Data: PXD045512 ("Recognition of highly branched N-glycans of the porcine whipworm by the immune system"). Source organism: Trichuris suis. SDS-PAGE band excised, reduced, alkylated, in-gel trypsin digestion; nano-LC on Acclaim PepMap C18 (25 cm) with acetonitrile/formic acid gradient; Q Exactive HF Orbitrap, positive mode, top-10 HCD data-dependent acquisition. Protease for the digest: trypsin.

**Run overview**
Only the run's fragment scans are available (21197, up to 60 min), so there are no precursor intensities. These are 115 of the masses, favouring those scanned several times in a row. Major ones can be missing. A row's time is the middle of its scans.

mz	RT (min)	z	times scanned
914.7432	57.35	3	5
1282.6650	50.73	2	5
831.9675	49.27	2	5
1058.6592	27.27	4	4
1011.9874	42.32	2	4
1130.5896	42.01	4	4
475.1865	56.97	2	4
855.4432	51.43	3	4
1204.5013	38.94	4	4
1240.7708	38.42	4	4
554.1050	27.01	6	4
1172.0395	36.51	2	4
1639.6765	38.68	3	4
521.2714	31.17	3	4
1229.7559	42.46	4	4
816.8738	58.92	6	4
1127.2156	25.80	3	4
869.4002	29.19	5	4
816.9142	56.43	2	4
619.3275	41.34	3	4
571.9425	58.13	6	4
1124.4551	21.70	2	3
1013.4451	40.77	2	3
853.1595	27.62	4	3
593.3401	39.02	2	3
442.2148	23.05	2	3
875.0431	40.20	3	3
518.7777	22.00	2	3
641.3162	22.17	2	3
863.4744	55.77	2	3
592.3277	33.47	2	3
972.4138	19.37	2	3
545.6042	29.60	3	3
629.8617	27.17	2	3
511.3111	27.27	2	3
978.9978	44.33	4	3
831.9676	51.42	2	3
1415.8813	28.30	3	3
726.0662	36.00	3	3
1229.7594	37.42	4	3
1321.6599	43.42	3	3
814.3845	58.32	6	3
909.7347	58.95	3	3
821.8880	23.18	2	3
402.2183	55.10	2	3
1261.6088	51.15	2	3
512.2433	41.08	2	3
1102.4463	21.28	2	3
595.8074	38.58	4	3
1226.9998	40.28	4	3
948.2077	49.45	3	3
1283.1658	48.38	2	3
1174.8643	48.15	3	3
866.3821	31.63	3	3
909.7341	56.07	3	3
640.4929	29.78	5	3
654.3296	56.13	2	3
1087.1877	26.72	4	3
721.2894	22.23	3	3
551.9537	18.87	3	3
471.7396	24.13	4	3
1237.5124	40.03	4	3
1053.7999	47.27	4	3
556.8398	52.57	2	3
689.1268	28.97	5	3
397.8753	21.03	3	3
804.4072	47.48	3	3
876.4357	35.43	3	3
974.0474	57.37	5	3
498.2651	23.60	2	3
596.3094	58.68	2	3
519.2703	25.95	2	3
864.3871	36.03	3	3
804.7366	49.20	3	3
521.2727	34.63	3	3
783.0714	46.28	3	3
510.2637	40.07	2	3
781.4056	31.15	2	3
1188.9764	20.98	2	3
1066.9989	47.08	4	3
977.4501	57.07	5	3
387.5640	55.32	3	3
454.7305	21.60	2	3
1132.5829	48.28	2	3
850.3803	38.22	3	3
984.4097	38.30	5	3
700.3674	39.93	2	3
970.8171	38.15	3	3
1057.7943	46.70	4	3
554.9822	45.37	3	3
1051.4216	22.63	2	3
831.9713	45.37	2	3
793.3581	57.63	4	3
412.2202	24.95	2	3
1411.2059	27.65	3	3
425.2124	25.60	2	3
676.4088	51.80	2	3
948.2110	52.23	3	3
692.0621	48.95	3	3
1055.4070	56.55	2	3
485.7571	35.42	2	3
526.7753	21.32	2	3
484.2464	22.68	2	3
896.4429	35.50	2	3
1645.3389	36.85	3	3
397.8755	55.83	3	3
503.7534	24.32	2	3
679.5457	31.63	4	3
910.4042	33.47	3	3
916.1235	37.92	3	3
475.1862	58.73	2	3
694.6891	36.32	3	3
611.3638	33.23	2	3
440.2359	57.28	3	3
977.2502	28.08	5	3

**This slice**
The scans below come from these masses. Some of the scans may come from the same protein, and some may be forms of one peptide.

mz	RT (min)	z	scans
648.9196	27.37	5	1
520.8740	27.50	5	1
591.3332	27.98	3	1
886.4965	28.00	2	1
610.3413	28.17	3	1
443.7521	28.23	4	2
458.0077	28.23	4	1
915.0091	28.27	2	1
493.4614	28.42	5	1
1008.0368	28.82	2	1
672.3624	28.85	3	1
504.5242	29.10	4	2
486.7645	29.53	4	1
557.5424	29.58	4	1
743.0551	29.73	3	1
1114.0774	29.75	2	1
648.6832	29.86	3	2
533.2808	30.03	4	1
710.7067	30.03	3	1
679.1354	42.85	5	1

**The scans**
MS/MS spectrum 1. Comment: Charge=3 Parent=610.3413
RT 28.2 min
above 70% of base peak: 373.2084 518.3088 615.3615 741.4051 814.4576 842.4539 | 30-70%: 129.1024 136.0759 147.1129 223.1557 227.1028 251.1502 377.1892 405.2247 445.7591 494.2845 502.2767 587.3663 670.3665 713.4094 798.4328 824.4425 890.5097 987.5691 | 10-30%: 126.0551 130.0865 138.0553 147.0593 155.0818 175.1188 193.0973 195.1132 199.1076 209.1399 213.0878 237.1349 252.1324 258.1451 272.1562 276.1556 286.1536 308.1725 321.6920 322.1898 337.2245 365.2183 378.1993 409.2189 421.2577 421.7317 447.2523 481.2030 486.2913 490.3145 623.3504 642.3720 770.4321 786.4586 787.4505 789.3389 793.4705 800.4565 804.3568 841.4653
Best hit: GYRPPVATPPGIHIPEK 99%
From: Uncharacterized protein (M514_10152, A0A085N0C9)
Fragment matches: 373.2084 y3; 518.3088 int PGIHI; 842.4539 b8; 741.4051 b7; 615.3615 int PPGIHI; 814.4576 a8; 494.2845 y9^2; 890.5097 y8; 405.2247 int PGIH; 824.4425 b8-H2O; 502.2767 int PPGIH; 377.1892 b3; 670.3665 b6; 129.1024 y1-H2O; 445.7591 y8^2; 147.1129 y1; 987.5691 y9; 136.0759 immonium Y; 251.1502 int IH; 227.1028 int PE; 223.1557 int IH-CO; 713.4094 a7; 365.2183 int PPVA; 642.3720 a6; 308.1725 int GIH; 130.0865 y1-NH3; 286.1536 b5^2; 486.2913 y4; 252.1324 int PPG; 199.1076 int TP; 421.2577 int GIHI; 421.7317 b8^2; 623.3504 y5; 276.1556 y2; 193.0973 a2; 155.0818 int PG; 258.1451 y2-H2O; 195.1132 int PP

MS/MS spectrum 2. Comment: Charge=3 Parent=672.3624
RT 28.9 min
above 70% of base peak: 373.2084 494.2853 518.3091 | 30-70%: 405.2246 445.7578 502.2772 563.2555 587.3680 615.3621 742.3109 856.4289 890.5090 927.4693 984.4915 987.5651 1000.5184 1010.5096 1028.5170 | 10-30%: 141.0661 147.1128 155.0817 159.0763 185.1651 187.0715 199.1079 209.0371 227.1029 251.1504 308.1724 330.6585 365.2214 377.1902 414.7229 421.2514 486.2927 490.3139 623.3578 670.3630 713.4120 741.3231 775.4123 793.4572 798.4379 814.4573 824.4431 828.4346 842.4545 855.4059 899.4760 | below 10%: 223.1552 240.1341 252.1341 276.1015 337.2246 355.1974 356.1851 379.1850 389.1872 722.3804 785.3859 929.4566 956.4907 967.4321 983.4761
Compared with scan 1, the neutral mass is about 186.06 Da heavier. Recurring here: scan 1's y1, y3, y4, y5, y8, y8^2, y9 and y9^2. Moved by the same mass, divided by the ion's charge: scan 1's b3 to 563.2555 (b5 here), b5^2 to 379.1850 (b7^2 here), b6 to 856.4289 (b8 here), b7 to 927.4693 (b9 here), b8 to 1028.5170 (b10 here).
Best hit: ADGYRPPVATPPGIHIPEK 99%
From: Uncharacterized protein (M514_10152, A0A085N0C9)
Fragment matches: 373.2084 y3; 494.2853 y9^2; 518.3091 int PGIHI; 890.5090 y8; 615.3621 int PPGIHI; 927.4693 b9; 1028.5170 b10; 987.5651 y9; 1000.5184 a10; 502.2772 int PPGIH; 1010.5096 b10-H2O; 405.2246 int PGIH; 856.4289 b8; 445.7578 y8^2; 563.2555 b5; 147.1128 y1; 486.2927 y4; 187.0715 b2; 227.1029 int PE; 251.1504 int IH; 365.2214 int PPVA; 330.6585 b6^2; 899.4760 a9; 828.4346 a8; 159.0763 a2; 623.3578 y5; 199.1079 int TP; 308.1724 int GIH; 793.4572 y7; 377.1902 int GYR; 155.0817 int PG; 223.1552 int IH-CO; 379.1850 b7^2; 252.1341 int PPG; 355.1974 y3-H2O; 356.1851 y3-NH3

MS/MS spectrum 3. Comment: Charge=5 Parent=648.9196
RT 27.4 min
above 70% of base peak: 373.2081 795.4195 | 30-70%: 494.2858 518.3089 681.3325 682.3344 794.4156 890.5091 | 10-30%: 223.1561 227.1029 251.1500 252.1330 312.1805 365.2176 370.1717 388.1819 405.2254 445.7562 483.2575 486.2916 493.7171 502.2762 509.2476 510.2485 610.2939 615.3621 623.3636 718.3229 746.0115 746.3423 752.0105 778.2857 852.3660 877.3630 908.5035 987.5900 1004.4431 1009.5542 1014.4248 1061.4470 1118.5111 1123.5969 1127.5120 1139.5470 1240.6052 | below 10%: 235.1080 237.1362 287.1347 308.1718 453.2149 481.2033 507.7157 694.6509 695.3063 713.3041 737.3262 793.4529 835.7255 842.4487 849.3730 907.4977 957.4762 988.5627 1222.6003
Compared with scan 2, the neutral mass is about 1225.50 Da heavier. The peaks in common include that scan's y3, y4, y5, y7, y8, y8^2 and y9^2.
Best hit: VEDHC(cam)HVHPDADGYRPPVATPPGIHIPEK 90%
From: Uncharacterized protein (M514_10152, A0A085N0C9)
Fragment matches: 373.2081 y3; 890.5091 y8; 494.2858 y9^2; 518.3089 int PGIHI; 877.3630 b7; 1014.4248 b8; 615.3621 int PPGIHI; 752.0105 b20^3; 252.1330 int PPG; 718.3229 b19^3; 778.2857 b6; 312.1805 y5^2; 486.2916 y4; 405.2254 int PGIH; 502.2762 int PPGIH; 1118.5111 b20-H2O^2; 445.7562 y8^2; 623.3636 y5; 365.2176 int PPVA; 1127.5120 b20^2; 507.7157 b8^2; 308.1718 int GIH; 835.7255 b23^3; 694.6509 b18^3; 481.2033 b4; 793.4529 y7; 849.3730 a7

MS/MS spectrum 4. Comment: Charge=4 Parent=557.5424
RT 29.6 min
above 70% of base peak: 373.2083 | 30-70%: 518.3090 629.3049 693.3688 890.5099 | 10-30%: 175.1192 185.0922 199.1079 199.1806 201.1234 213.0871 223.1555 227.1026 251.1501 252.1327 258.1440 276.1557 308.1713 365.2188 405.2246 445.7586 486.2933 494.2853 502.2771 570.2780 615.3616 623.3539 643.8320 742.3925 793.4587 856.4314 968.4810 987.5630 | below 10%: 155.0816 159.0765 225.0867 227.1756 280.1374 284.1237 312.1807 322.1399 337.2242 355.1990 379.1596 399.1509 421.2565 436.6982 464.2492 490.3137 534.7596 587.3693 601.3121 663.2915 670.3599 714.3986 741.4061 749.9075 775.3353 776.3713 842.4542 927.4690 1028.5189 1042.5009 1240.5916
Relative to scan 2, this peptide measures about 212.08 Da heavier. The peaks in common include that scan's y3, y4, y5, y7, y8, y8^2, y9 and y9^2. Moved by the same mass, divided by the ion's charge: scan 2's b2 to 399.1509 (b4 here), b5 to 775.3353 (b7 here), b6^2 to 436.6982 (b8^2 here), b10 to 1240.5916 (b12 here).
Best hit: PDADGYRPPVATPPGIHIPEK 99%
From: Uncharacterized protein (M514_10152, A0A085N0C9)
Fragment matches: 373.2083 y3; 518.3090 int PGIHI; 890.5099 y8; 213.0871 b2; 494.2853 y9^2; 405.2246 int PGIH; 615.3616 int PPGIHI; 486.2933 y4; 185.0922 a2; 251.1501 int IH; 445.7586 y8^2; 623.3539 y5; 502.2771 int PPGIH; 227.1026 int PE; 987.5630 y9; 223.1555 int IH-CO; 199.1079 int TP; 793.4587 y7; 252.1327 int PPG; 570.2780 b11^2; 308.1713 int GIH; 365.2188 int PPVA; 258.1440 y2-H2O; 276.1557 y2; 534.7596 b10^2; 284.1237 b3; 436.6982 b8^2; 155.0816 int PG; 355.1990 y3-H2O; 399.1509 b4; 312.1807 y5^2; 1240.5916 b12; 775.3353 b7; 421.2565 int GIHI

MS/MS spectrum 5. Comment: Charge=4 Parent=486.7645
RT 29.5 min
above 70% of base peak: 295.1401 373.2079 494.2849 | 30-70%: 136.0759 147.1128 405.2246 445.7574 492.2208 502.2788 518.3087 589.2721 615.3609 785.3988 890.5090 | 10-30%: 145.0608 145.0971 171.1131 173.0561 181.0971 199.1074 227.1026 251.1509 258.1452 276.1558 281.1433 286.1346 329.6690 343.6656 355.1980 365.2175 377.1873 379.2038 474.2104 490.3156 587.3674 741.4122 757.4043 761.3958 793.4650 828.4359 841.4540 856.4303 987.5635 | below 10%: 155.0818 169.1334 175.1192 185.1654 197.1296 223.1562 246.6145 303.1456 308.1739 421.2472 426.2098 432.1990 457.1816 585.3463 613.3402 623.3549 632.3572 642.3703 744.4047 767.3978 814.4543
Relative to scan 2, this peptide measures about 71.04 Da lighter. Shared peaks include scan 2's y1, y3, y5, y8, y8^2, y9 and y9^2. Moved by the same mass, divided by the ion's charge: scan 2's b5 to 492.2208 (b4 here), b6^2 to 295.1401 (b5^2 here), b7^2 to 343.6656 (b6^2 here), b8 to 785.3988 (b7 here), b9 to 856.4303 (b8 here).
Best hit: DGYRPPVATPPGIHIPEK 99%
From: Uncharacterized protein (M514_10152, A0A085N0C9)
Fragment matches: 373.2079 y3; 494.2849 y9^2; 295.1401 b5^2; 890.5090 y8; 518.3087 int PGIHI; 445.7574 y8^2; 136.0759 immonium Y; 615.3609 int PPGIHI; 492.2208 b4; 405.2246 int PGIH; 147.1128 y1; 502.2788 int PPGIH; 589.2721 b5; 785.3988 b7; 286.1346 b5-H2O^2; 227.1026 int PE; 856.4303 b8; 199.1074 int TP; 757.4043 a7; 365.2175 int PPVA; 145.0608 a2; 171.1131 int VA; 251.1509 int IH; 474.2104 b4-H2O; 343.6656 b6^2; 987.5635 y9; 355.1980 y3-H2O; 258.1452 y2-H2O; 828.4359 a8; 173.0561 b2; 181.0971 int TP-H2O; 276.1558 y2; 155.0818 int PG; 308.1739 int GIH; 623.3549 y5; 246.6145 b4^2; 223.1562 int IH-CO; 197.1296 int PV; 169.1334 int PV-CO

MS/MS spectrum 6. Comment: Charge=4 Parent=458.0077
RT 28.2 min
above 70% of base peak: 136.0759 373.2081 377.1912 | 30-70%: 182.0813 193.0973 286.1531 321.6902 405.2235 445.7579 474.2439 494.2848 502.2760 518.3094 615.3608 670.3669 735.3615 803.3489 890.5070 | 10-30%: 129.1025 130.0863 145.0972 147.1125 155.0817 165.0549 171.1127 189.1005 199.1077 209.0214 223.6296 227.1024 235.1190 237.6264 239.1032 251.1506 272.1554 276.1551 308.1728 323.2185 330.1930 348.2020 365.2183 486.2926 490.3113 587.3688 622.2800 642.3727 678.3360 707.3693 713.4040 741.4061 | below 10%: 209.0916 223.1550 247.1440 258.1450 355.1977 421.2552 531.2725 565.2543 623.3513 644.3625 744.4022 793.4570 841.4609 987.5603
Same neutral mass as scan 1, in a different charge state and at about the same time. Shared peaks include scan 1's y2, y3, y4, y5, y8, y8^2, y9 and y9^2.
Best hit: GYRPPVATPPGIHIPEK 99%
From: Uncharacterized protein (M514_10152, A0A085N0C9)
Fragment matches: 136.0759 immonium Y; 373.2081 y3; 377.1912 b3; 494.2848 y9^2; 518.3094 int PGIHI; 193.0973 a2; 474.2439 b4; 445.7579 y8^2; 286.1531 b5^2; 405.2235 int PGIH; 890.5070 y8; 670.3669 b6; 502.2760 int PPGIH; 615.3608 int PPGIHI; 741.4061 b7; 642.3727 a6; 147.1125 y1; 227.1024 int PE; 251.1506 int IH; 308.1728 int GIH; 348.2020 int HIP; 199.1077 int TP; 171.1127 int VA; 130.0863 y1-NH3; 189.1005 b3^2; 713.4040 a7; 486.2926 y4; 237.6264 b4^2; 276.1551 y2; 365.2183 int PPVA; 129.1025 y1-H2O; 155.0817 int PG; 623.3513 y5; 223.1550 int IH-CO; 793.4570 y7; 258.1450 y2-H2O; 421.2552 int GIHI; 209.0916 int PE-H2O; 355.1977 y3-H2O; 987.5603 y9

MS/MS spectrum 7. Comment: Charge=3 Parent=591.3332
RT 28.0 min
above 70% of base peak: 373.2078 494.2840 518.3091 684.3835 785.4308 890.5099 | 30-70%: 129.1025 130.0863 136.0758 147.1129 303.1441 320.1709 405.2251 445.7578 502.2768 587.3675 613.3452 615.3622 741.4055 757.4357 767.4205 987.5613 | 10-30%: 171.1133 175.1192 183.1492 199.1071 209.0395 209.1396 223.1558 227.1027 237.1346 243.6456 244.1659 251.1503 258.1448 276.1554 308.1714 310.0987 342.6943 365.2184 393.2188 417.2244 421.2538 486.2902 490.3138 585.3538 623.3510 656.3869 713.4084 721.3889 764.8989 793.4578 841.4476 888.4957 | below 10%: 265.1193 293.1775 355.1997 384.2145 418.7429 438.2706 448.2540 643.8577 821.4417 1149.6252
Against scan 6, this peptide measures about 57.02 Da lighter. Shared peaks include scan 6's y3, y4, y5, y7, y8, y8^2, y9 and y9^2. Moved by the same mass: that scan's b3 to 320.1709 (b2 here), b4 to 417.2244 (b3 here), b6 to 613.3452 (b5 here), b7 to 684.3835 (b6 here).
Best hit: YRPPVATPPGIHIPEK 99%
From: Uncharacterized protein (M514_10152, A0A085N0C9)
Fragment matches: 373.2078 y3; 684.3835 b6; 518.3091 int PGIHI; 785.4308 b7; 890.5099 y8; 494.2840 y9^2; 757.4357 a7; 767.4205 b7-H2O; 136.0758 immonium Y; 615.3622 int PPGIHI; 405.2251 int PGIH; 129.1025 y1-H2O; 502.2768 int PPGIH; 987.5613 y9; 613.3452 b5; 445.7578 y8^2; 147.1129 y1; 320.1709 b2; 303.1441 b2-NH3; 130.0863 y1-NH3; 656.3869 a6; 365.2184 int PPVA; 251.1503 int IH; 585.3538 a5; 227.1027 int PE; 486.2902 y4; 793.4578 y7; 308.1714 int GIH; 223.1558 int IH-CO; 199.1071 int TP; 623.3510 y5; 258.1448 y2-H2O; 393.2188 b7^2; 276.1554 y2; 421.2538 int GIHI; 417.2244 b3; 171.1133 int VA; 342.6943 b6^2; 643.8577 b12^2; 355.1997 y3-H2O; 384.2145 b7-H2O^2

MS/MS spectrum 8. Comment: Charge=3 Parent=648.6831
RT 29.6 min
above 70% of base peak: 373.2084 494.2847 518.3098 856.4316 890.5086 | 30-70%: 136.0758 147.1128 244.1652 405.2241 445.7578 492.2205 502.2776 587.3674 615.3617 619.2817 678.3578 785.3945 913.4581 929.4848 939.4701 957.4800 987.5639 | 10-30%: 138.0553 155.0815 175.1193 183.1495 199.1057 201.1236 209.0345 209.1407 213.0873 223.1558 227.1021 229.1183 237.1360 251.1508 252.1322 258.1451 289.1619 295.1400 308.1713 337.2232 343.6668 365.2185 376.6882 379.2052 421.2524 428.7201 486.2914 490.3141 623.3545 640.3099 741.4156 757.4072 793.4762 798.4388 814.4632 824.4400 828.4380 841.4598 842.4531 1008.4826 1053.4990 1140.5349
Same neutral mass as scan 5, in a different charge state and at about the same time. Recurring here: that scan's b8, y1, y3, y5, y8, y8^2, y9 and y9^2.
Best hit: DGYRPPVATPPGIHIPEK 99%
From: Uncharacterized protein (M514_10152, A0A085N0C9)
Fragment matches: 373.2084 y3; 518.3098 int PGIHI; 494.2847 y9^2; 856.4316 b8; 890.5086 y8; 615.3617 int PPGIHI; 136.0758 immonium Y; 957.4800 b9; 405.2241 int PGIH; 147.1128 y1; 785.3945 b7; 929.4848 a9; 502.2776 int PPGIH; 987.5639 y9; 939.4701 b9-H2O; 492.2205 b4; 445.7578 y8^2; 227.1021 int PE; 295.1400 b5^2; 365.2185 int PPVA; 251.1508 int IH; 828.4380 a8; 486.2914 y4; 223.1558 int IH-CO; 308.1713 int GIH; 252.1322 int PPG; 199.1057 int TP; 623.3545 y5; 258.1451 y2-H2O; 343.6668 b6^2; 155.0815 int PG; 428.7201 b8^2

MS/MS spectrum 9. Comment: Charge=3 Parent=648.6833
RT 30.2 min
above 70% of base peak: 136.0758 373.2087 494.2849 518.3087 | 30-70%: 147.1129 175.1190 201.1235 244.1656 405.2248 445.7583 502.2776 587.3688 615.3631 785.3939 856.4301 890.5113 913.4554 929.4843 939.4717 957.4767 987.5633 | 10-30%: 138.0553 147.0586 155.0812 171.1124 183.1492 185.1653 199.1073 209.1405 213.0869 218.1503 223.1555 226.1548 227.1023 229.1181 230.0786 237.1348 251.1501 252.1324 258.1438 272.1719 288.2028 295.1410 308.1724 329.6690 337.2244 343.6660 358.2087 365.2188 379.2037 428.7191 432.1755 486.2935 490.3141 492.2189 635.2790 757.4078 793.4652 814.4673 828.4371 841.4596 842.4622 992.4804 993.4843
Same precursor as scan 8. The peaks in common include scan 8's b9, y1, y3, y4, y8, y8^2, y9 and y9^2.
Best hit: DGYRPPVATPPGIHIPEK 99%
From: Uncharacterized protein (M514_10152, A0A085N0C9)
Fragment matches: 373.2087 y3; 136.0758 immonium Y; 518.3087 int PGIHI; 494.2849 y9^2; 890.5113 y8; 856.4301 b8; 957.4767 b9; 615.3631 int PPGIHI; 405.2248 int PGIH; 502.2776 int PPGIH; 987.5633 y9; 147.1129 y1; 785.3939 b7; 445.7583 y8^2; 939.4717 b9-H2O; 929.4843 a9; 492.2189 b4; 227.1023 int PE; 251.1501 int IH; 343.6660 b6^2; 223.1555 int IH-CO; 486.2935 y4; 365.2188 int PPVA; 199.1073 int TP; 828.4371 a8; 308.1724 int GIH; 252.1324 int PPG; 155.0812 int PG; 258.1438 y2-H2O; 295.1410 b5^2; 793.4652 y7; 171.1124 int VA; 428.7191 b8^2

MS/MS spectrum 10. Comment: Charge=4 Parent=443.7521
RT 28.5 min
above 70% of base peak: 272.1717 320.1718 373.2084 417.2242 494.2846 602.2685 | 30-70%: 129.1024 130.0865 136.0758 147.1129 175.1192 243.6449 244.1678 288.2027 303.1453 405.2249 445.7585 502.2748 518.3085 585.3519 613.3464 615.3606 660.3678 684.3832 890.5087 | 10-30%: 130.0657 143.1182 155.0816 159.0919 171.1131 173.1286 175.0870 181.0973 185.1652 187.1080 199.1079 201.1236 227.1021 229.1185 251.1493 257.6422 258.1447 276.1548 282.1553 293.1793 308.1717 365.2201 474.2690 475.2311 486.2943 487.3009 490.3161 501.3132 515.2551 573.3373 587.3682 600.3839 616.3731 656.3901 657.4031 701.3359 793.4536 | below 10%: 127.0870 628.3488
Same neutral mass as scan 7, at another charge. Recurring here: that scan's y1, y2, y3, y4, y7, y8, y8^2 and y9^2.
Best hit: YRPPVATPPGIHIPEK 99%
From: Uncharacterized protein (M514_10152, A0A085N0C9)
Fragment matches: 417.2242 b3; 373.2084 y3; 320.1718 b2; 494.2846 y9^2; 129.1024 y1-H2O; 613.3464 b5; 303.1453 b2-NH3; 445.7585 y8^2; 147.1129 y1; 684.3832 b6; 518.3085 int PGIHI; 890.5087 y8; 136.0758 immonium Y; 585.3519 a5; 615.3606 int PPGIHI; 405.2249 int PGIH; 502.2748 int PPGIH; 130.0865 y1-NH3; 227.1021 int PE; 171.1131 int VA; 656.3901 a6; 199.1079 int TP; 258.1447 y2-H2O; 257.6422 b4^2; 365.2201 int PPVA; 486.2943 y4; 143.1182 int VA-CO; 251.1493 int IH; 155.0816 int PG; 793.4536 y7; 187.1080 y3^2; 181.0973 int TP-H2O; 308.1717 int GIH; 276.1548 y2; 130.0657 y2-NH3^2; 127.0870 int PG-CO

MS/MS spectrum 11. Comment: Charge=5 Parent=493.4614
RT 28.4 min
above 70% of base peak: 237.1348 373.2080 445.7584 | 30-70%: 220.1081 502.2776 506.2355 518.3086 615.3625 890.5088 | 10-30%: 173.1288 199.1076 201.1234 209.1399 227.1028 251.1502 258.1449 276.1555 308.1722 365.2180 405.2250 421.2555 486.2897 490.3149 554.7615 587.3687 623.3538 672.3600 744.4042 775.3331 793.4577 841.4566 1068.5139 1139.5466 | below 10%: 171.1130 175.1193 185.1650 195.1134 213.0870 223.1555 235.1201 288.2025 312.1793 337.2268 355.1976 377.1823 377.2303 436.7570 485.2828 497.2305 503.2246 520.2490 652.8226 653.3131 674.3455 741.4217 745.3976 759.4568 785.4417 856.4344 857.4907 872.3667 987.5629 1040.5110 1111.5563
Relative to scan 4, the neutral mass is about 236.13 Da heavier. The peaks in common include that scan's y3, y4, y5, y5^2, y7, y8, y8^2 and y9. Moved by the same mass, divided by the ion's charge: scan 4's b3 to 520.2490 (b5 here), b8^2 to 554.7615 (b10^2 here), b10^2 to 652.8226 (b12^2 here).
Best hit: VHPDADGYRPPVATPPGIHIPEK 99%
From: Uncharacterized protein (M514_10152, A0A085N0C9)
Fragment matches: 373.2080 y3; 445.7584 y8^2; 237.1348 b2; 890.5088 y8; 518.3086 int PGIHI; 615.3625 int PPGIHI; 502.2776 int PPGIH; 506.2355 b9^2; 405.2250 int PGIH; 227.1028 int PE; 793.4577 y7; 209.1399 a2; 486.2897 y4; 365.2180 int PPVA; 199.1076 int TP; 251.1502 int IH; 258.1449 y2-H2O; 308.1722 int GIH; 421.2555 int GIHI; 672.3600 y19^3; 623.3538 y5; 554.7615 b10^2; 276.1555 y2; 485.2828 y9-H2O^2; 355.1976 y3-H2O; 223.1555 int IH-CO; 213.0870 int PD; 987.5629 y9; 171.1130 int VA; 312.1793 y5^2; 436.7570 y8-H2O^2; 520.2490 b5; 497.2305 b9-H2O^2; 652.8226 b12^2; 235.1201 int HP; 195.1134 int PP

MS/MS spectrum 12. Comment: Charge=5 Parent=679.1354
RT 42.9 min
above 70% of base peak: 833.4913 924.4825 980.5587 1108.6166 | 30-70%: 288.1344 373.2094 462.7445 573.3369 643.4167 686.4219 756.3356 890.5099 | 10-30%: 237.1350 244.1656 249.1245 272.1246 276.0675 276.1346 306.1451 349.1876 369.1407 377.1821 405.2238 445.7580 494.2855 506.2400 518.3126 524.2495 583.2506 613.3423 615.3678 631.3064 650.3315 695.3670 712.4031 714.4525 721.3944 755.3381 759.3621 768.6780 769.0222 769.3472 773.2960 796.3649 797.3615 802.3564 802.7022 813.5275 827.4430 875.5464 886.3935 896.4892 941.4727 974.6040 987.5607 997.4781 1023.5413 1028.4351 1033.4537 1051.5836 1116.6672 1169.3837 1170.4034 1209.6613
Best hit: HVEDHC(pam)HVHPDADGYRPPVATPPGIHIPEK 35%
From: Uncharacterized protein (M514_10152, A0A085N0C9), if the peptide is right
Fragment matches: 373.2094 y3; 890.5099 y8; 237.1350 b2; 494.2855 y9^2; 768.6780 b20^3; 583.2506 b9^2; 1028.4351 b8; 802.3564 b21^3; 445.7580 y8^2; 987.5607 y9

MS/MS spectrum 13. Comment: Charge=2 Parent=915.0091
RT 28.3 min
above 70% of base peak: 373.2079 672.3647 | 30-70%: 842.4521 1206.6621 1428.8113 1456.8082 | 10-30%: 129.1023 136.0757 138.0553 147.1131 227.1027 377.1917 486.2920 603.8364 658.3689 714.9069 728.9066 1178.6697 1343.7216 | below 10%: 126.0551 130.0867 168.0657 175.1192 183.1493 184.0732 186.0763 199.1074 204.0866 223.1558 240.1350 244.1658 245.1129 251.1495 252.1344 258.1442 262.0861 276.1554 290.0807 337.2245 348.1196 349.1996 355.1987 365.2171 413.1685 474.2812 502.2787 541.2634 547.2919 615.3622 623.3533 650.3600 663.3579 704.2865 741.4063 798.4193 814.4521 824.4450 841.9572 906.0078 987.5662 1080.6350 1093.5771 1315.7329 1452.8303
The same neutral mass as scan 1, in a different charge state and at about the same time. The peaks in common include scan 1's b7, b8, y1, y2, y3, y4, y5 and y9.
Best hit: GYRPPVATPPGIHIPEK 99%
From: Uncharacterized protein (M514_10152, A0A085N0C9)
Fragment matches: 373.2079 y3; 672.3647 b13^2; 1206.6621 b12; 1428.8113 a14; 1456.8082 b14; 842.4521 b8; 1178.6697 a12; 728.9066 b14^2; 227.1027 int PE; 1343.7216 b13; 377.1917 b3; 147.1131 y1; 136.0757 immonium Y; 129.1023 y1-H2O; 486.2920 y4; 603.8364 b12^2; 1093.5771 b11; 276.1554 y2; 987.5662 y9; 199.1074 int TP; 502.2787 int PPGIH; 223.1558 int IH-CO; 663.3579 b13-H2O^2; 1315.7329 a13; 251.1495 int IH; 615.3622 int PPGIHI; 365.2171 int PPVA; 1452.8303 y14; 355.1987 y3-H2O; 258.1442 y2-H2O; 824.4450 b8-H2O; 814.4521 a8; 741.4063 b7; 130.0867 y1-NH3; 547.2919 b11^2; 623.3533 y5; 906.0078 parent-H2O^2; 252.1344 int PPG; 841.9572 b16^2; 349.1996 a3

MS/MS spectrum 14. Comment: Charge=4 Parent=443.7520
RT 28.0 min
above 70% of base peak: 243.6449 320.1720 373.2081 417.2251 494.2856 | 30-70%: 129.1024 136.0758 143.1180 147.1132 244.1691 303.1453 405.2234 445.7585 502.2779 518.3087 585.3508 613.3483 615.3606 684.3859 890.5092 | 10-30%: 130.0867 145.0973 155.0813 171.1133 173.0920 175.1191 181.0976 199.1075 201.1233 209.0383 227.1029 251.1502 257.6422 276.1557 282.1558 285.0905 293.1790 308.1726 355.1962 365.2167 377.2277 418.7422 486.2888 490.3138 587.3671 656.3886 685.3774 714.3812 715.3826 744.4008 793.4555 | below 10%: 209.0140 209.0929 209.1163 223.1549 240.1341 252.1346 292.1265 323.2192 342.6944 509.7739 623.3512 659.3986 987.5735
The same precursor as scan 10. Recurring here: scan 10's y1, y2, y3, y4, y7, y8, y8^2 and y9^2.
Best hit: YRPPVATPPGIHIPEK 99%
From: Uncharacterized protein (M514_10152, A0A085N0C9)
Fragment matches: 373.2081 y3; 320.1720 b2; 417.2251 b3; 494.2856 y9^2; 445.7585 y8^2; 303.1453 b2-NH3; 613.3483 b5; 518.3087 int PGIHI; 684.3859 b6; 890.5092 y8; 615.3606 int PPGIHI; 147.1132 y1; 136.0758 immonium Y; 143.1180 int VA-CO; 502.2779 int PPGIH; 405.2234 int PGIH; 129.1024 y1-H2O; 585.3508 a5; 656.3886 a6; 227.1029 int PE; 130.0867 y1-NH3; 171.1133 int VA; 257.6422 b4^2; 199.1075 int TP; 365.2167 int PPVA; 251.1502 int IH; 308.1726 int GIH; 181.0976 int TP-H2O; 486.2888 y4; 173.0920 int AT; 355.1962 y3-H2O; 155.0813 int PG; 793.4555 y7; 276.1557 y2; 145.0973 int AT-CO; 623.3512 y5; 252.1346 int PPG; 509.7739 b10-H2O^2; 209.1163 b3^2; 342.6944 b6^2; 209.0929 int PE-H2O; 223.1549 int IH-CO

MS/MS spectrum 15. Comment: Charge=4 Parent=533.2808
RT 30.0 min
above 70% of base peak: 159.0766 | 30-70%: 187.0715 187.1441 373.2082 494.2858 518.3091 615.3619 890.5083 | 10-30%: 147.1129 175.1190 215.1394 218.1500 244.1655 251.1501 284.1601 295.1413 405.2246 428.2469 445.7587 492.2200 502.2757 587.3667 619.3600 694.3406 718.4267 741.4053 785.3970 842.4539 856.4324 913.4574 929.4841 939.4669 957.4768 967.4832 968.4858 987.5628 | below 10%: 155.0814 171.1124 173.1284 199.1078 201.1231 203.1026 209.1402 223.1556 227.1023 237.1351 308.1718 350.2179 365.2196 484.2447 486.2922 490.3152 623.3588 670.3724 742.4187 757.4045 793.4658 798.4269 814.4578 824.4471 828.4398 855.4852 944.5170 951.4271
Compared with scan 4, this peptide measures about 97.05 Da lighter. The peaks in common include that scan's y3, y4, y8, y8^2, y9 and y9^2. Shifted by that mass: that scan's b3 to 187.0715 (b2 here).
Best hit: DADGYRPPVATPPGIHIPEK 90%
From: Uncharacterized protein (M514_10152, A0A085N0C9)
Fragment matches: 159.0766 a2; 494.2858 y9^2; 187.0715 b2; 373.2082 y3; 890.5083 y8; 518.3091 int PGIHI; 615.3619 int PPGIHI; 147.1129 y1; 987.5628 y9; 405.2246 int PGIH; 502.2757 int PPGIH; 445.7587 y8^2; 718.4267 y6-H2O; 492.2200 int DGYR; 365.2196 int PPVA; 486.2922 y4; 308.1718 int GIH

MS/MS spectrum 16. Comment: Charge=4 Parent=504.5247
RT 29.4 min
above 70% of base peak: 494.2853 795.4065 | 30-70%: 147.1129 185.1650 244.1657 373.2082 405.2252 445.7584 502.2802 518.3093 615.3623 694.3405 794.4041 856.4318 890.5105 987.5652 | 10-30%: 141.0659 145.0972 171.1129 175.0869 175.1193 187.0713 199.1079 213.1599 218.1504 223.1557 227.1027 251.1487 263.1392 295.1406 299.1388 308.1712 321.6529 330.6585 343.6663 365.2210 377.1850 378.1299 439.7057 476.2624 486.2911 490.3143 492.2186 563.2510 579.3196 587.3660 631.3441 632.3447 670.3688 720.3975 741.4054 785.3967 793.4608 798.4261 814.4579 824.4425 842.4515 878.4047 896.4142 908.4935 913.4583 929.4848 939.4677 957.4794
Same neutral mass as scan 2, in a different charge state. Shared peaks include scan 2's y1, y3, y4, y7, y8, y8^2, y9 and y9^2.
Best hit: ADGYRPPVATPPGIHIPEK 98%
From: Uncharacterized protein (M514_10152, A0A085N0C9)
Fragment matches: 494.2853 y9^2; 373.2082 y3; 890.5105 y8; 518.3093 int PGIHI; 615.3623 int PPGIHI; 147.1129 y1; 987.5652 y9; 856.4318 b8; 502.2802 int PPGIH; 445.7584 y8^2; 405.2252 int PGIH; 492.2186 int DGYR; 187.0713 b2; 321.6529 b6-H2O^2; 486.2911 y4; 793.4608 y7; 365.2210 int PPVA; 330.6585 b6^2; 308.1712 int GIH

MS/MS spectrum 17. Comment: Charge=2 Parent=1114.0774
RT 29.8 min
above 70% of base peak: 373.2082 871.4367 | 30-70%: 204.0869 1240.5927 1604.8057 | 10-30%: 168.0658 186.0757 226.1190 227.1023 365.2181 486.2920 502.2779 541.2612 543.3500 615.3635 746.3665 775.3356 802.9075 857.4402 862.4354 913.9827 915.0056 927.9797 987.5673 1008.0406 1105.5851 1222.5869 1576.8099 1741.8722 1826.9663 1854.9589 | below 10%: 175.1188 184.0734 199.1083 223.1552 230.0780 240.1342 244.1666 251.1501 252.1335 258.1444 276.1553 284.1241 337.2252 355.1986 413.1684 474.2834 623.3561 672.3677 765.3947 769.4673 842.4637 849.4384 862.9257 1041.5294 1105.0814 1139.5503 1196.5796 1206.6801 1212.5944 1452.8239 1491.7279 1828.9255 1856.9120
The same neutral mass as scan 4, at another charge and at about the same time. Shared peaks include that scan's b3, b7, b12, y2, y3, y4, y5 and y9.
Best hit: PDADGYRPPVATPPGIHIPEK 99%
From: Uncharacterized protein (M514_10152, A0A085N0C9)
Fragment matches: 871.4367 b17^2; 373.2082 y3; 1240.5927 b12; 1604.8057 b16; 927.9797 b18^2; 915.0056 y17^2; 1854.9589 b18; 1826.9663 a18; 775.3356 b7; 502.2779 int PPGIH; 486.2920 y4; 227.1023 int PE; 1576.8099 a16; 1222.5869 b12-H2O; 987.5673 y9; 1741.8722 b17; 1008.0406 y19^2; 365.2181 int PPVA; 615.3635 int PPGIHI; 802.9075 b16^2; 862.4354 b17-H2O^2; 1105.5851 parent-H2O^2 13C; 746.3665 b15^2; 1139.5503 b11; 862.9257 b17-NH3^2; 1452.8239 y14; 223.1552 int IH-CO; 199.1083 int TP; 251.1501 int IH; 1491.7279 b15; 623.3561 y5; 1105.0814 parent-H2O^2; 284.1241 b3; 355.1986 y3-H2O; 276.1553 y2; 1212.5944 a12; 252.1335 int PPG; 258.1444 y2-H2O

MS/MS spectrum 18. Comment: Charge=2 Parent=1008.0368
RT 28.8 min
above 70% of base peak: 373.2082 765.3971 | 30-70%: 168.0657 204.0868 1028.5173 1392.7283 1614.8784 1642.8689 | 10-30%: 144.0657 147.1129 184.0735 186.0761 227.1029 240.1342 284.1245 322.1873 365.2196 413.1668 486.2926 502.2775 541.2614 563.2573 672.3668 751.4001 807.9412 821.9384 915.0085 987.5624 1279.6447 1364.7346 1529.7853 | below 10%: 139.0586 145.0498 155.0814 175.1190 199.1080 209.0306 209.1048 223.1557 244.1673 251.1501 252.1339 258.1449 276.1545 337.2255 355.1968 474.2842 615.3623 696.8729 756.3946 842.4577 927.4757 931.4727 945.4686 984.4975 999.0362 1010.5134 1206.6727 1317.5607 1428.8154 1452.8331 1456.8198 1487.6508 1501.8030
The same neutral mass as scan 2, at another charge and at about the same time. Recurring here: scan 2's b5, b9, b10, y1, y3, y4 and y9.
Best hit: ADGYRPPVATPPGIHIPEK 99%
From: Uncharacterized protein (M514_10152, A0A085N0C9)
Fragment matches: 373.2082 y3; 765.3971 b15^2; 1392.7283 b14; 1028.5173 b10; 1614.8784 a16; 1642.8689 b16; 821.9384 b16^2; 147.1129 y1; 227.1029 int PE; 915.0085 y17^2; 1364.7346 a14; 563.2573 b5; 1529.7853 b15; 486.2926 y4; 502.2775 int PPGIH; 987.5624 y9; 365.2196 int PPVA; 1279.6447 b13; 756.3946 b15-H2O^2; 615.3623 int PPGIHI; 258.1449 y2-H2O; 199.1080 int TP; 1010.5134 b10-H2O; 223.1557 int IH-CO; 276.1545 y2; 251.1501 int IH; 927.4757 b9; 155.0814 int PG; 252.1339 int PPG; 1452.8331 y14; 999.0362 parent-H2O^2; 696.8729 b14^2; 355.1968 y3-H2O

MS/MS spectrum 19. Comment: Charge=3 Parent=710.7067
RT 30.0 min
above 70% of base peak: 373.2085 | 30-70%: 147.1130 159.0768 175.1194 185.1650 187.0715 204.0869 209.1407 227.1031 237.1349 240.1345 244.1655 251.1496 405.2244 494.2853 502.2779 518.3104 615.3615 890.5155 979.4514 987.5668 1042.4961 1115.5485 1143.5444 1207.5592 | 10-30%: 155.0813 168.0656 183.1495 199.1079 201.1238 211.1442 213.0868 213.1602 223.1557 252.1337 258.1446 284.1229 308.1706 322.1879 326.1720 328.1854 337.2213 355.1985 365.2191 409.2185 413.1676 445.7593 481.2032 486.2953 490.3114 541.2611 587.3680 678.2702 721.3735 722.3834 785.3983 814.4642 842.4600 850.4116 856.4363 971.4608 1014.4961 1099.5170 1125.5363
Same neutral mass as scan 15, at another charge and at about the same time. The peaks in common include that scan's b2, y1, y3, y4, y8, y8^2, y9 and y9^2.
Best hit: DADGYRPPVATPPGIHIPEK 90%
From: Uncharacterized protein (M514_10152, A0A085N0C9)
Fragment matches: 373.2085 y3; 518.3104 int PGIHI; 494.2853 y9^2; 890.5155 y8; 615.3615 int PPGIHI; 159.0768 a2; 987.5668 y9; 1143.5444 b11; 147.1130 y1; 1042.4961 b10; 405.2244 int PGIH; 187.0715 b2; 1115.5485 a11; 502.2779 int PPGIH; 1125.5363 b11-H2O; 252.1337 int PPG; 365.2191 int PPVA; 971.4608 b9; 445.7593 y8^2; 258.1446 y2-H2O; 1014.4961 a10; 486.2953 y4; 355.1985 y3-H2O; 308.1706 int GIH

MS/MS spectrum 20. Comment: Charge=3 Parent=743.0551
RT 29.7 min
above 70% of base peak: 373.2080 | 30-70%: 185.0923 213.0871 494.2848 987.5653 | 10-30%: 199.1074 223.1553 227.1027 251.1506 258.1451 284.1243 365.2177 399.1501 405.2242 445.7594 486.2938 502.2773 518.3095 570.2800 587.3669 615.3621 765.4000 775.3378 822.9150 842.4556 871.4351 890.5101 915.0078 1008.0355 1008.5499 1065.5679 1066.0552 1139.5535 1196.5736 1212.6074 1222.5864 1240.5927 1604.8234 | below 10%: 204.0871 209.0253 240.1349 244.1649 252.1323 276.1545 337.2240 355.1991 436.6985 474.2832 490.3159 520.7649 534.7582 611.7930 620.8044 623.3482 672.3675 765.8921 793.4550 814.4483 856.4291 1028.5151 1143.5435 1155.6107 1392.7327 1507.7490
The same neutral mass as scan 4, at another charge and at about the same time. Shared peaks include scan 4's y3, y4, y5, y7, y8, y8^2, y9 and y9^2.
Best hit: PDADGYRPPVATPPGIHIPEK 99%
From: Uncharacterized protein (M514_10152, A0A085N0C9)
Fragment matches: 373.2080 y3; 213.0871 b2; 494.2848 y9^2; 987.5653 y9; 185.0923 a2; 615.3621 int PPGIHI; 1240.5927 b12; 890.5101 y8; 518.3095 int PGIHI; 227.1027 int PE; 502.2773 int PPGIH; 1222.5864 b12-H2O; 365.2177 int PPVA; 284.1243 b3; 775.3378 b7; 486.2938 y4; 1212.6074 a12; 445.7594 y8^2; 405.2242 int PGIH; 258.1451 y2-H2O; 399.1501 b4; 199.1074 int TP; 1139.5535 b11; 871.4351 b17^2; 251.1506 int IH; 1065.5679 y20^2; 915.0078 y17^2; 1008.0355 y19^2; 570.2800 b11^2; 223.1553 int IH-CO; 1604.8234 b16; 276.1545 y2; 436.6985 b8^2; 534.7582 b10^2; 252.1323 int PPG; 355.1991 y3-H2O; 620.8044 b12^2; 611.7930 b12-H2O^2; 623.3482 y5; 793.4550 y7

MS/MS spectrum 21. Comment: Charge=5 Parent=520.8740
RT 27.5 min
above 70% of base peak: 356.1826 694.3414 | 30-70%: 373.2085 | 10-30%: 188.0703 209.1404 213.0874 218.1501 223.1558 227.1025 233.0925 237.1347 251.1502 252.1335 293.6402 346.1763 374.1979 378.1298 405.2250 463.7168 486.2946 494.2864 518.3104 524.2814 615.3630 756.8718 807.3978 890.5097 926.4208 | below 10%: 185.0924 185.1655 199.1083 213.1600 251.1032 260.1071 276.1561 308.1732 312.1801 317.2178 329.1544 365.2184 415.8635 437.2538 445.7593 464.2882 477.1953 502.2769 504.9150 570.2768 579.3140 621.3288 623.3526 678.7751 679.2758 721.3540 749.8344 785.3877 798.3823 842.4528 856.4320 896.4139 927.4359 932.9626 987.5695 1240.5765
Against scan 11, this peptide measures about 137.06 Da heavier. Shared peaks include that scan's y2, y3, y4, y5, y5^2, y8, y8^2 and y9. Shifted by that mass, divided by the ion's charge: scan 11's b2 to 374.1979 (b3 here), b12^2 to 721.3540 (b13^2 here).
Best hit: HVHPDADGYRPPVATPPGIHIPEK 99%
From: Uncharacterized protein (M514_10152, A0A085N0C9)
Fragment matches: 356.1826 b3-H2O; 373.2085 y3; 237.1347 b2; 293.6402 b5^2; 518.3104 int PGIHI; 213.0874 int PD; 374.1979 b3; 252.1335 int PPG; 807.3978 b15^2; 494.2864 y9^2; 756.8718 b14^2; 890.5097 y8; 251.1502 int IH; 405.2250 int PGIH; 615.3630 int PPGIHI; 227.1025 int PE; 209.1404 a2; 486.2946 y4; 223.1558 int IH-CO; 932.9626 b18^2; 415.8635 b11^3; 987.5695 y9; 798.3823 b15-H2O^2; 502.2769 int PPGIH; 312.1801 y5^2; 445.7593 y8^2; 185.0924 int PD-CO; 329.1544 b6^2; 721.3540 b13^2; 308.1732 int GIH; 365.2184 int PPVA; 199.1083 int TP; 504.9150 b14^3; 276.1561 y2; 623.3526 y5

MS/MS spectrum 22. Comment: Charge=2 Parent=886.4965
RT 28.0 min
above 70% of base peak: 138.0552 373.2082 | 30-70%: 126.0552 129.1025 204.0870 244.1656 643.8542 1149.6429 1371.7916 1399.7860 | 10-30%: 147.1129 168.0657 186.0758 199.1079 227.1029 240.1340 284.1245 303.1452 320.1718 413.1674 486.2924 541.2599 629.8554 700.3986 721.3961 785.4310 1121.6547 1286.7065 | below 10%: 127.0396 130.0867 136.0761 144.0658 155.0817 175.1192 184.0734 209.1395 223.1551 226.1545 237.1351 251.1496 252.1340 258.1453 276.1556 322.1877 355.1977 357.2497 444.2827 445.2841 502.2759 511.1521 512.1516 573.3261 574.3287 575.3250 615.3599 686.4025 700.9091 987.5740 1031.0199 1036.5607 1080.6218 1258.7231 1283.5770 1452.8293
Same neutral mass as scan 14, at another charge and at about the same time. Shared peaks include scan 14's b2, y1, y2, y3 and y4.
Best hit: YRPPVATPPGIHIPEK 99%
From: Uncharacterized protein (M514_10152, A0A085N0C9)
Fragment matches: 373.2082 y3; 643.8542 b12^2; 1371.7916 a13; 1149.6429 b11; 129.1025 y1-H2O; 1399.7860 b13; 147.1129 y1; 303.1452 b2-NH3; 227.1029 int PE; 1286.7065 b12; 1121.6547 a11; 700.3986 b13^2; 785.4310 b7; 320.1718 b2; 486.2924 y4; 199.1079 int TP; 130.0867 y1-NH3; 136.0761 immonium Y; 355.1977 y3-H2O; 276.1556 y2; 258.1453 y2-H2O; 1452.8293 y14; 1036.5607 b10; 155.0817 int PG; 1258.7231 y12; 575.3250 b11^2; 223.1551 int IH-CO; 502.2759 int PPGIH; 615.3599 int PPGIHI; 252.1340 int PPG; 251.1496 int IH

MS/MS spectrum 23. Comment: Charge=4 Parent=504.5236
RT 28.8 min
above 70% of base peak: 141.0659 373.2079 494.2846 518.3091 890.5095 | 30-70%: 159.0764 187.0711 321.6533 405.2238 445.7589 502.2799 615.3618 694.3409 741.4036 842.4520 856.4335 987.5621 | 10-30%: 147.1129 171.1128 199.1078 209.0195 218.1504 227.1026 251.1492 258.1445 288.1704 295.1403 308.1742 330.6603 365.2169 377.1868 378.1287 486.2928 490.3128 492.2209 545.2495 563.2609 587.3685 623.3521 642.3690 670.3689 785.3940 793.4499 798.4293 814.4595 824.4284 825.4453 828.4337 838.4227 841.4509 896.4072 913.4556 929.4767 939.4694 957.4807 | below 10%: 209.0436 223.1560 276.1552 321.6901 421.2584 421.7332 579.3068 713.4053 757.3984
The same neutral mass as scan 2, in a different charge state and at about the same time. Recurring here: that scan's y3, y4, y5, y7, y8, y8^2, y9 and y9^2.
Best hit: ADGYRPPVATPPGIHIPEK 98%
From: Uncharacterized protein (M514_10152, A0A085N0C9)
Fragment matches: 494.2846 y9^2; 373.2079 y3; 518.3091 int PGIHI; 890.5095 y8; 615.3618 int PPGIHI; 405.2238 int PGIH; 987.5621 y9; 159.0764 a2; 445.7589 y8^2; 187.0711 b2; 502.2799 int PPGIH; 321.6533 b6-H2O^2; 856.4335 b8; 147.1129 y1; 486.2928 y4; 227.1026 int PE; 251.1492 int IH; 330.6603 b6^2; 793.4499 y7; 308.1742 int GIH; 171.1128 int VA; 492.2209 int DGYR; 365.2169 int PPVA; 623.3521 y5; 563.2609 b5; 828.4337 a8; 545.2495 b5-H2O; 199.1078 int TP; 258.1445 y2-H2O; 838.4227 b8-H2O; 276.1552 y2; 223.1560 int IH-CO; 421.2584 int GIHI

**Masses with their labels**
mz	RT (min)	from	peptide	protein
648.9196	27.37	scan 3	VEDHC(cam)HVHPDADGYRPPVATPPGIHIPEK	Uncharacterized protein (A0A085N0C9)
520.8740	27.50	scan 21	HVHPDADGYRPPVATPPGIHIPEK	Uncharacterized protein (A0A085N0C9)
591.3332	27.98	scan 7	YRPPVATPPGIHIPEK	Uncharacterized protein (A0A085N0C9)
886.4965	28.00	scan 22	YRPPVATPPGIHIPEK	Uncharacterized protein (A0A085N0C9)
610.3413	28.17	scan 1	GYRPPVATPPGIHIPEK	Uncharacterized protein (A0A085N0C9)
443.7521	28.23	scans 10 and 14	YRPPVATPPGIHIPEK	Uncharacterized protein (A0A085N0C9)
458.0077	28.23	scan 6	GYRPPVATPPGIHIPEK	Uncharacterized protein (A0A085N0C9)
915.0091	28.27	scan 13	GYRPPVATPPGIHIPEK	Uncharacterized protein (A0A085N0C9)
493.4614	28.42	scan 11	VHPDADGYRPPVATPPGIHIPEK	Uncharacterized protein (A0A085N0C9)
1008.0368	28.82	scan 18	ADGYRPPVATPPGIHIPEK	Uncharacterized protein (A0A085N0C9)
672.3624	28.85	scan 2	ADGYRPPVATPPGIHIPEK	Uncharacterized protein (A0A085N0C9)
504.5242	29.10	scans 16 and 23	ADGYRPPVATPPGIHIPEK	Uncharacterized protein (A0A085N0C9)
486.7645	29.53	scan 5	DGYRPPVATPPGIHIPEK	Uncharacterized protein (A0A085N0C9)
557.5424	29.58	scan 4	PDADGYRPPVATPPGIHIPEK	Uncharacterized protein (A0A085N0C9)
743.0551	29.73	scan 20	PDADGYRPPVATPPGIHIPEK	Uncharacterized protein (A0A085N0C9)
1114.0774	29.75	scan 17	PDADGYRPPVATPPGIHIPEK	Uncharacterized protein (A0A085N0C9)
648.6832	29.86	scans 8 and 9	DGYRPPVATPPGIHIPEK	Uncharacterized protein (A0A085N0C9)
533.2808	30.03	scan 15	DADGYRPPVATPPGIHIPEK	Uncharacterized protein (A0A085N0C9)
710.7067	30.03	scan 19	DADGYRPPVATPPGIHIPEK	Uncharacterized protein (A0A085N0C9)
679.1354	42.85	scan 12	HVEDHC(pam)HVHPDADGYRPPVATPPGIHIPEK (only a guess)	Uncharacterized protein (A0A085N0C9), if the peptide is right

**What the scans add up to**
- Scans 1, 2, 3, 4, 5, 6, 7, 8, 9, 10, 11, 13, 14, 15, 16, 17, 18, 19, 20, 21, 22 and 23: 9 peptides of Uncharacterized protein (M514_10152, A0A085N0C9). These scans cover residues 217-245 of its 408 residues. Scan 12 may belong here too.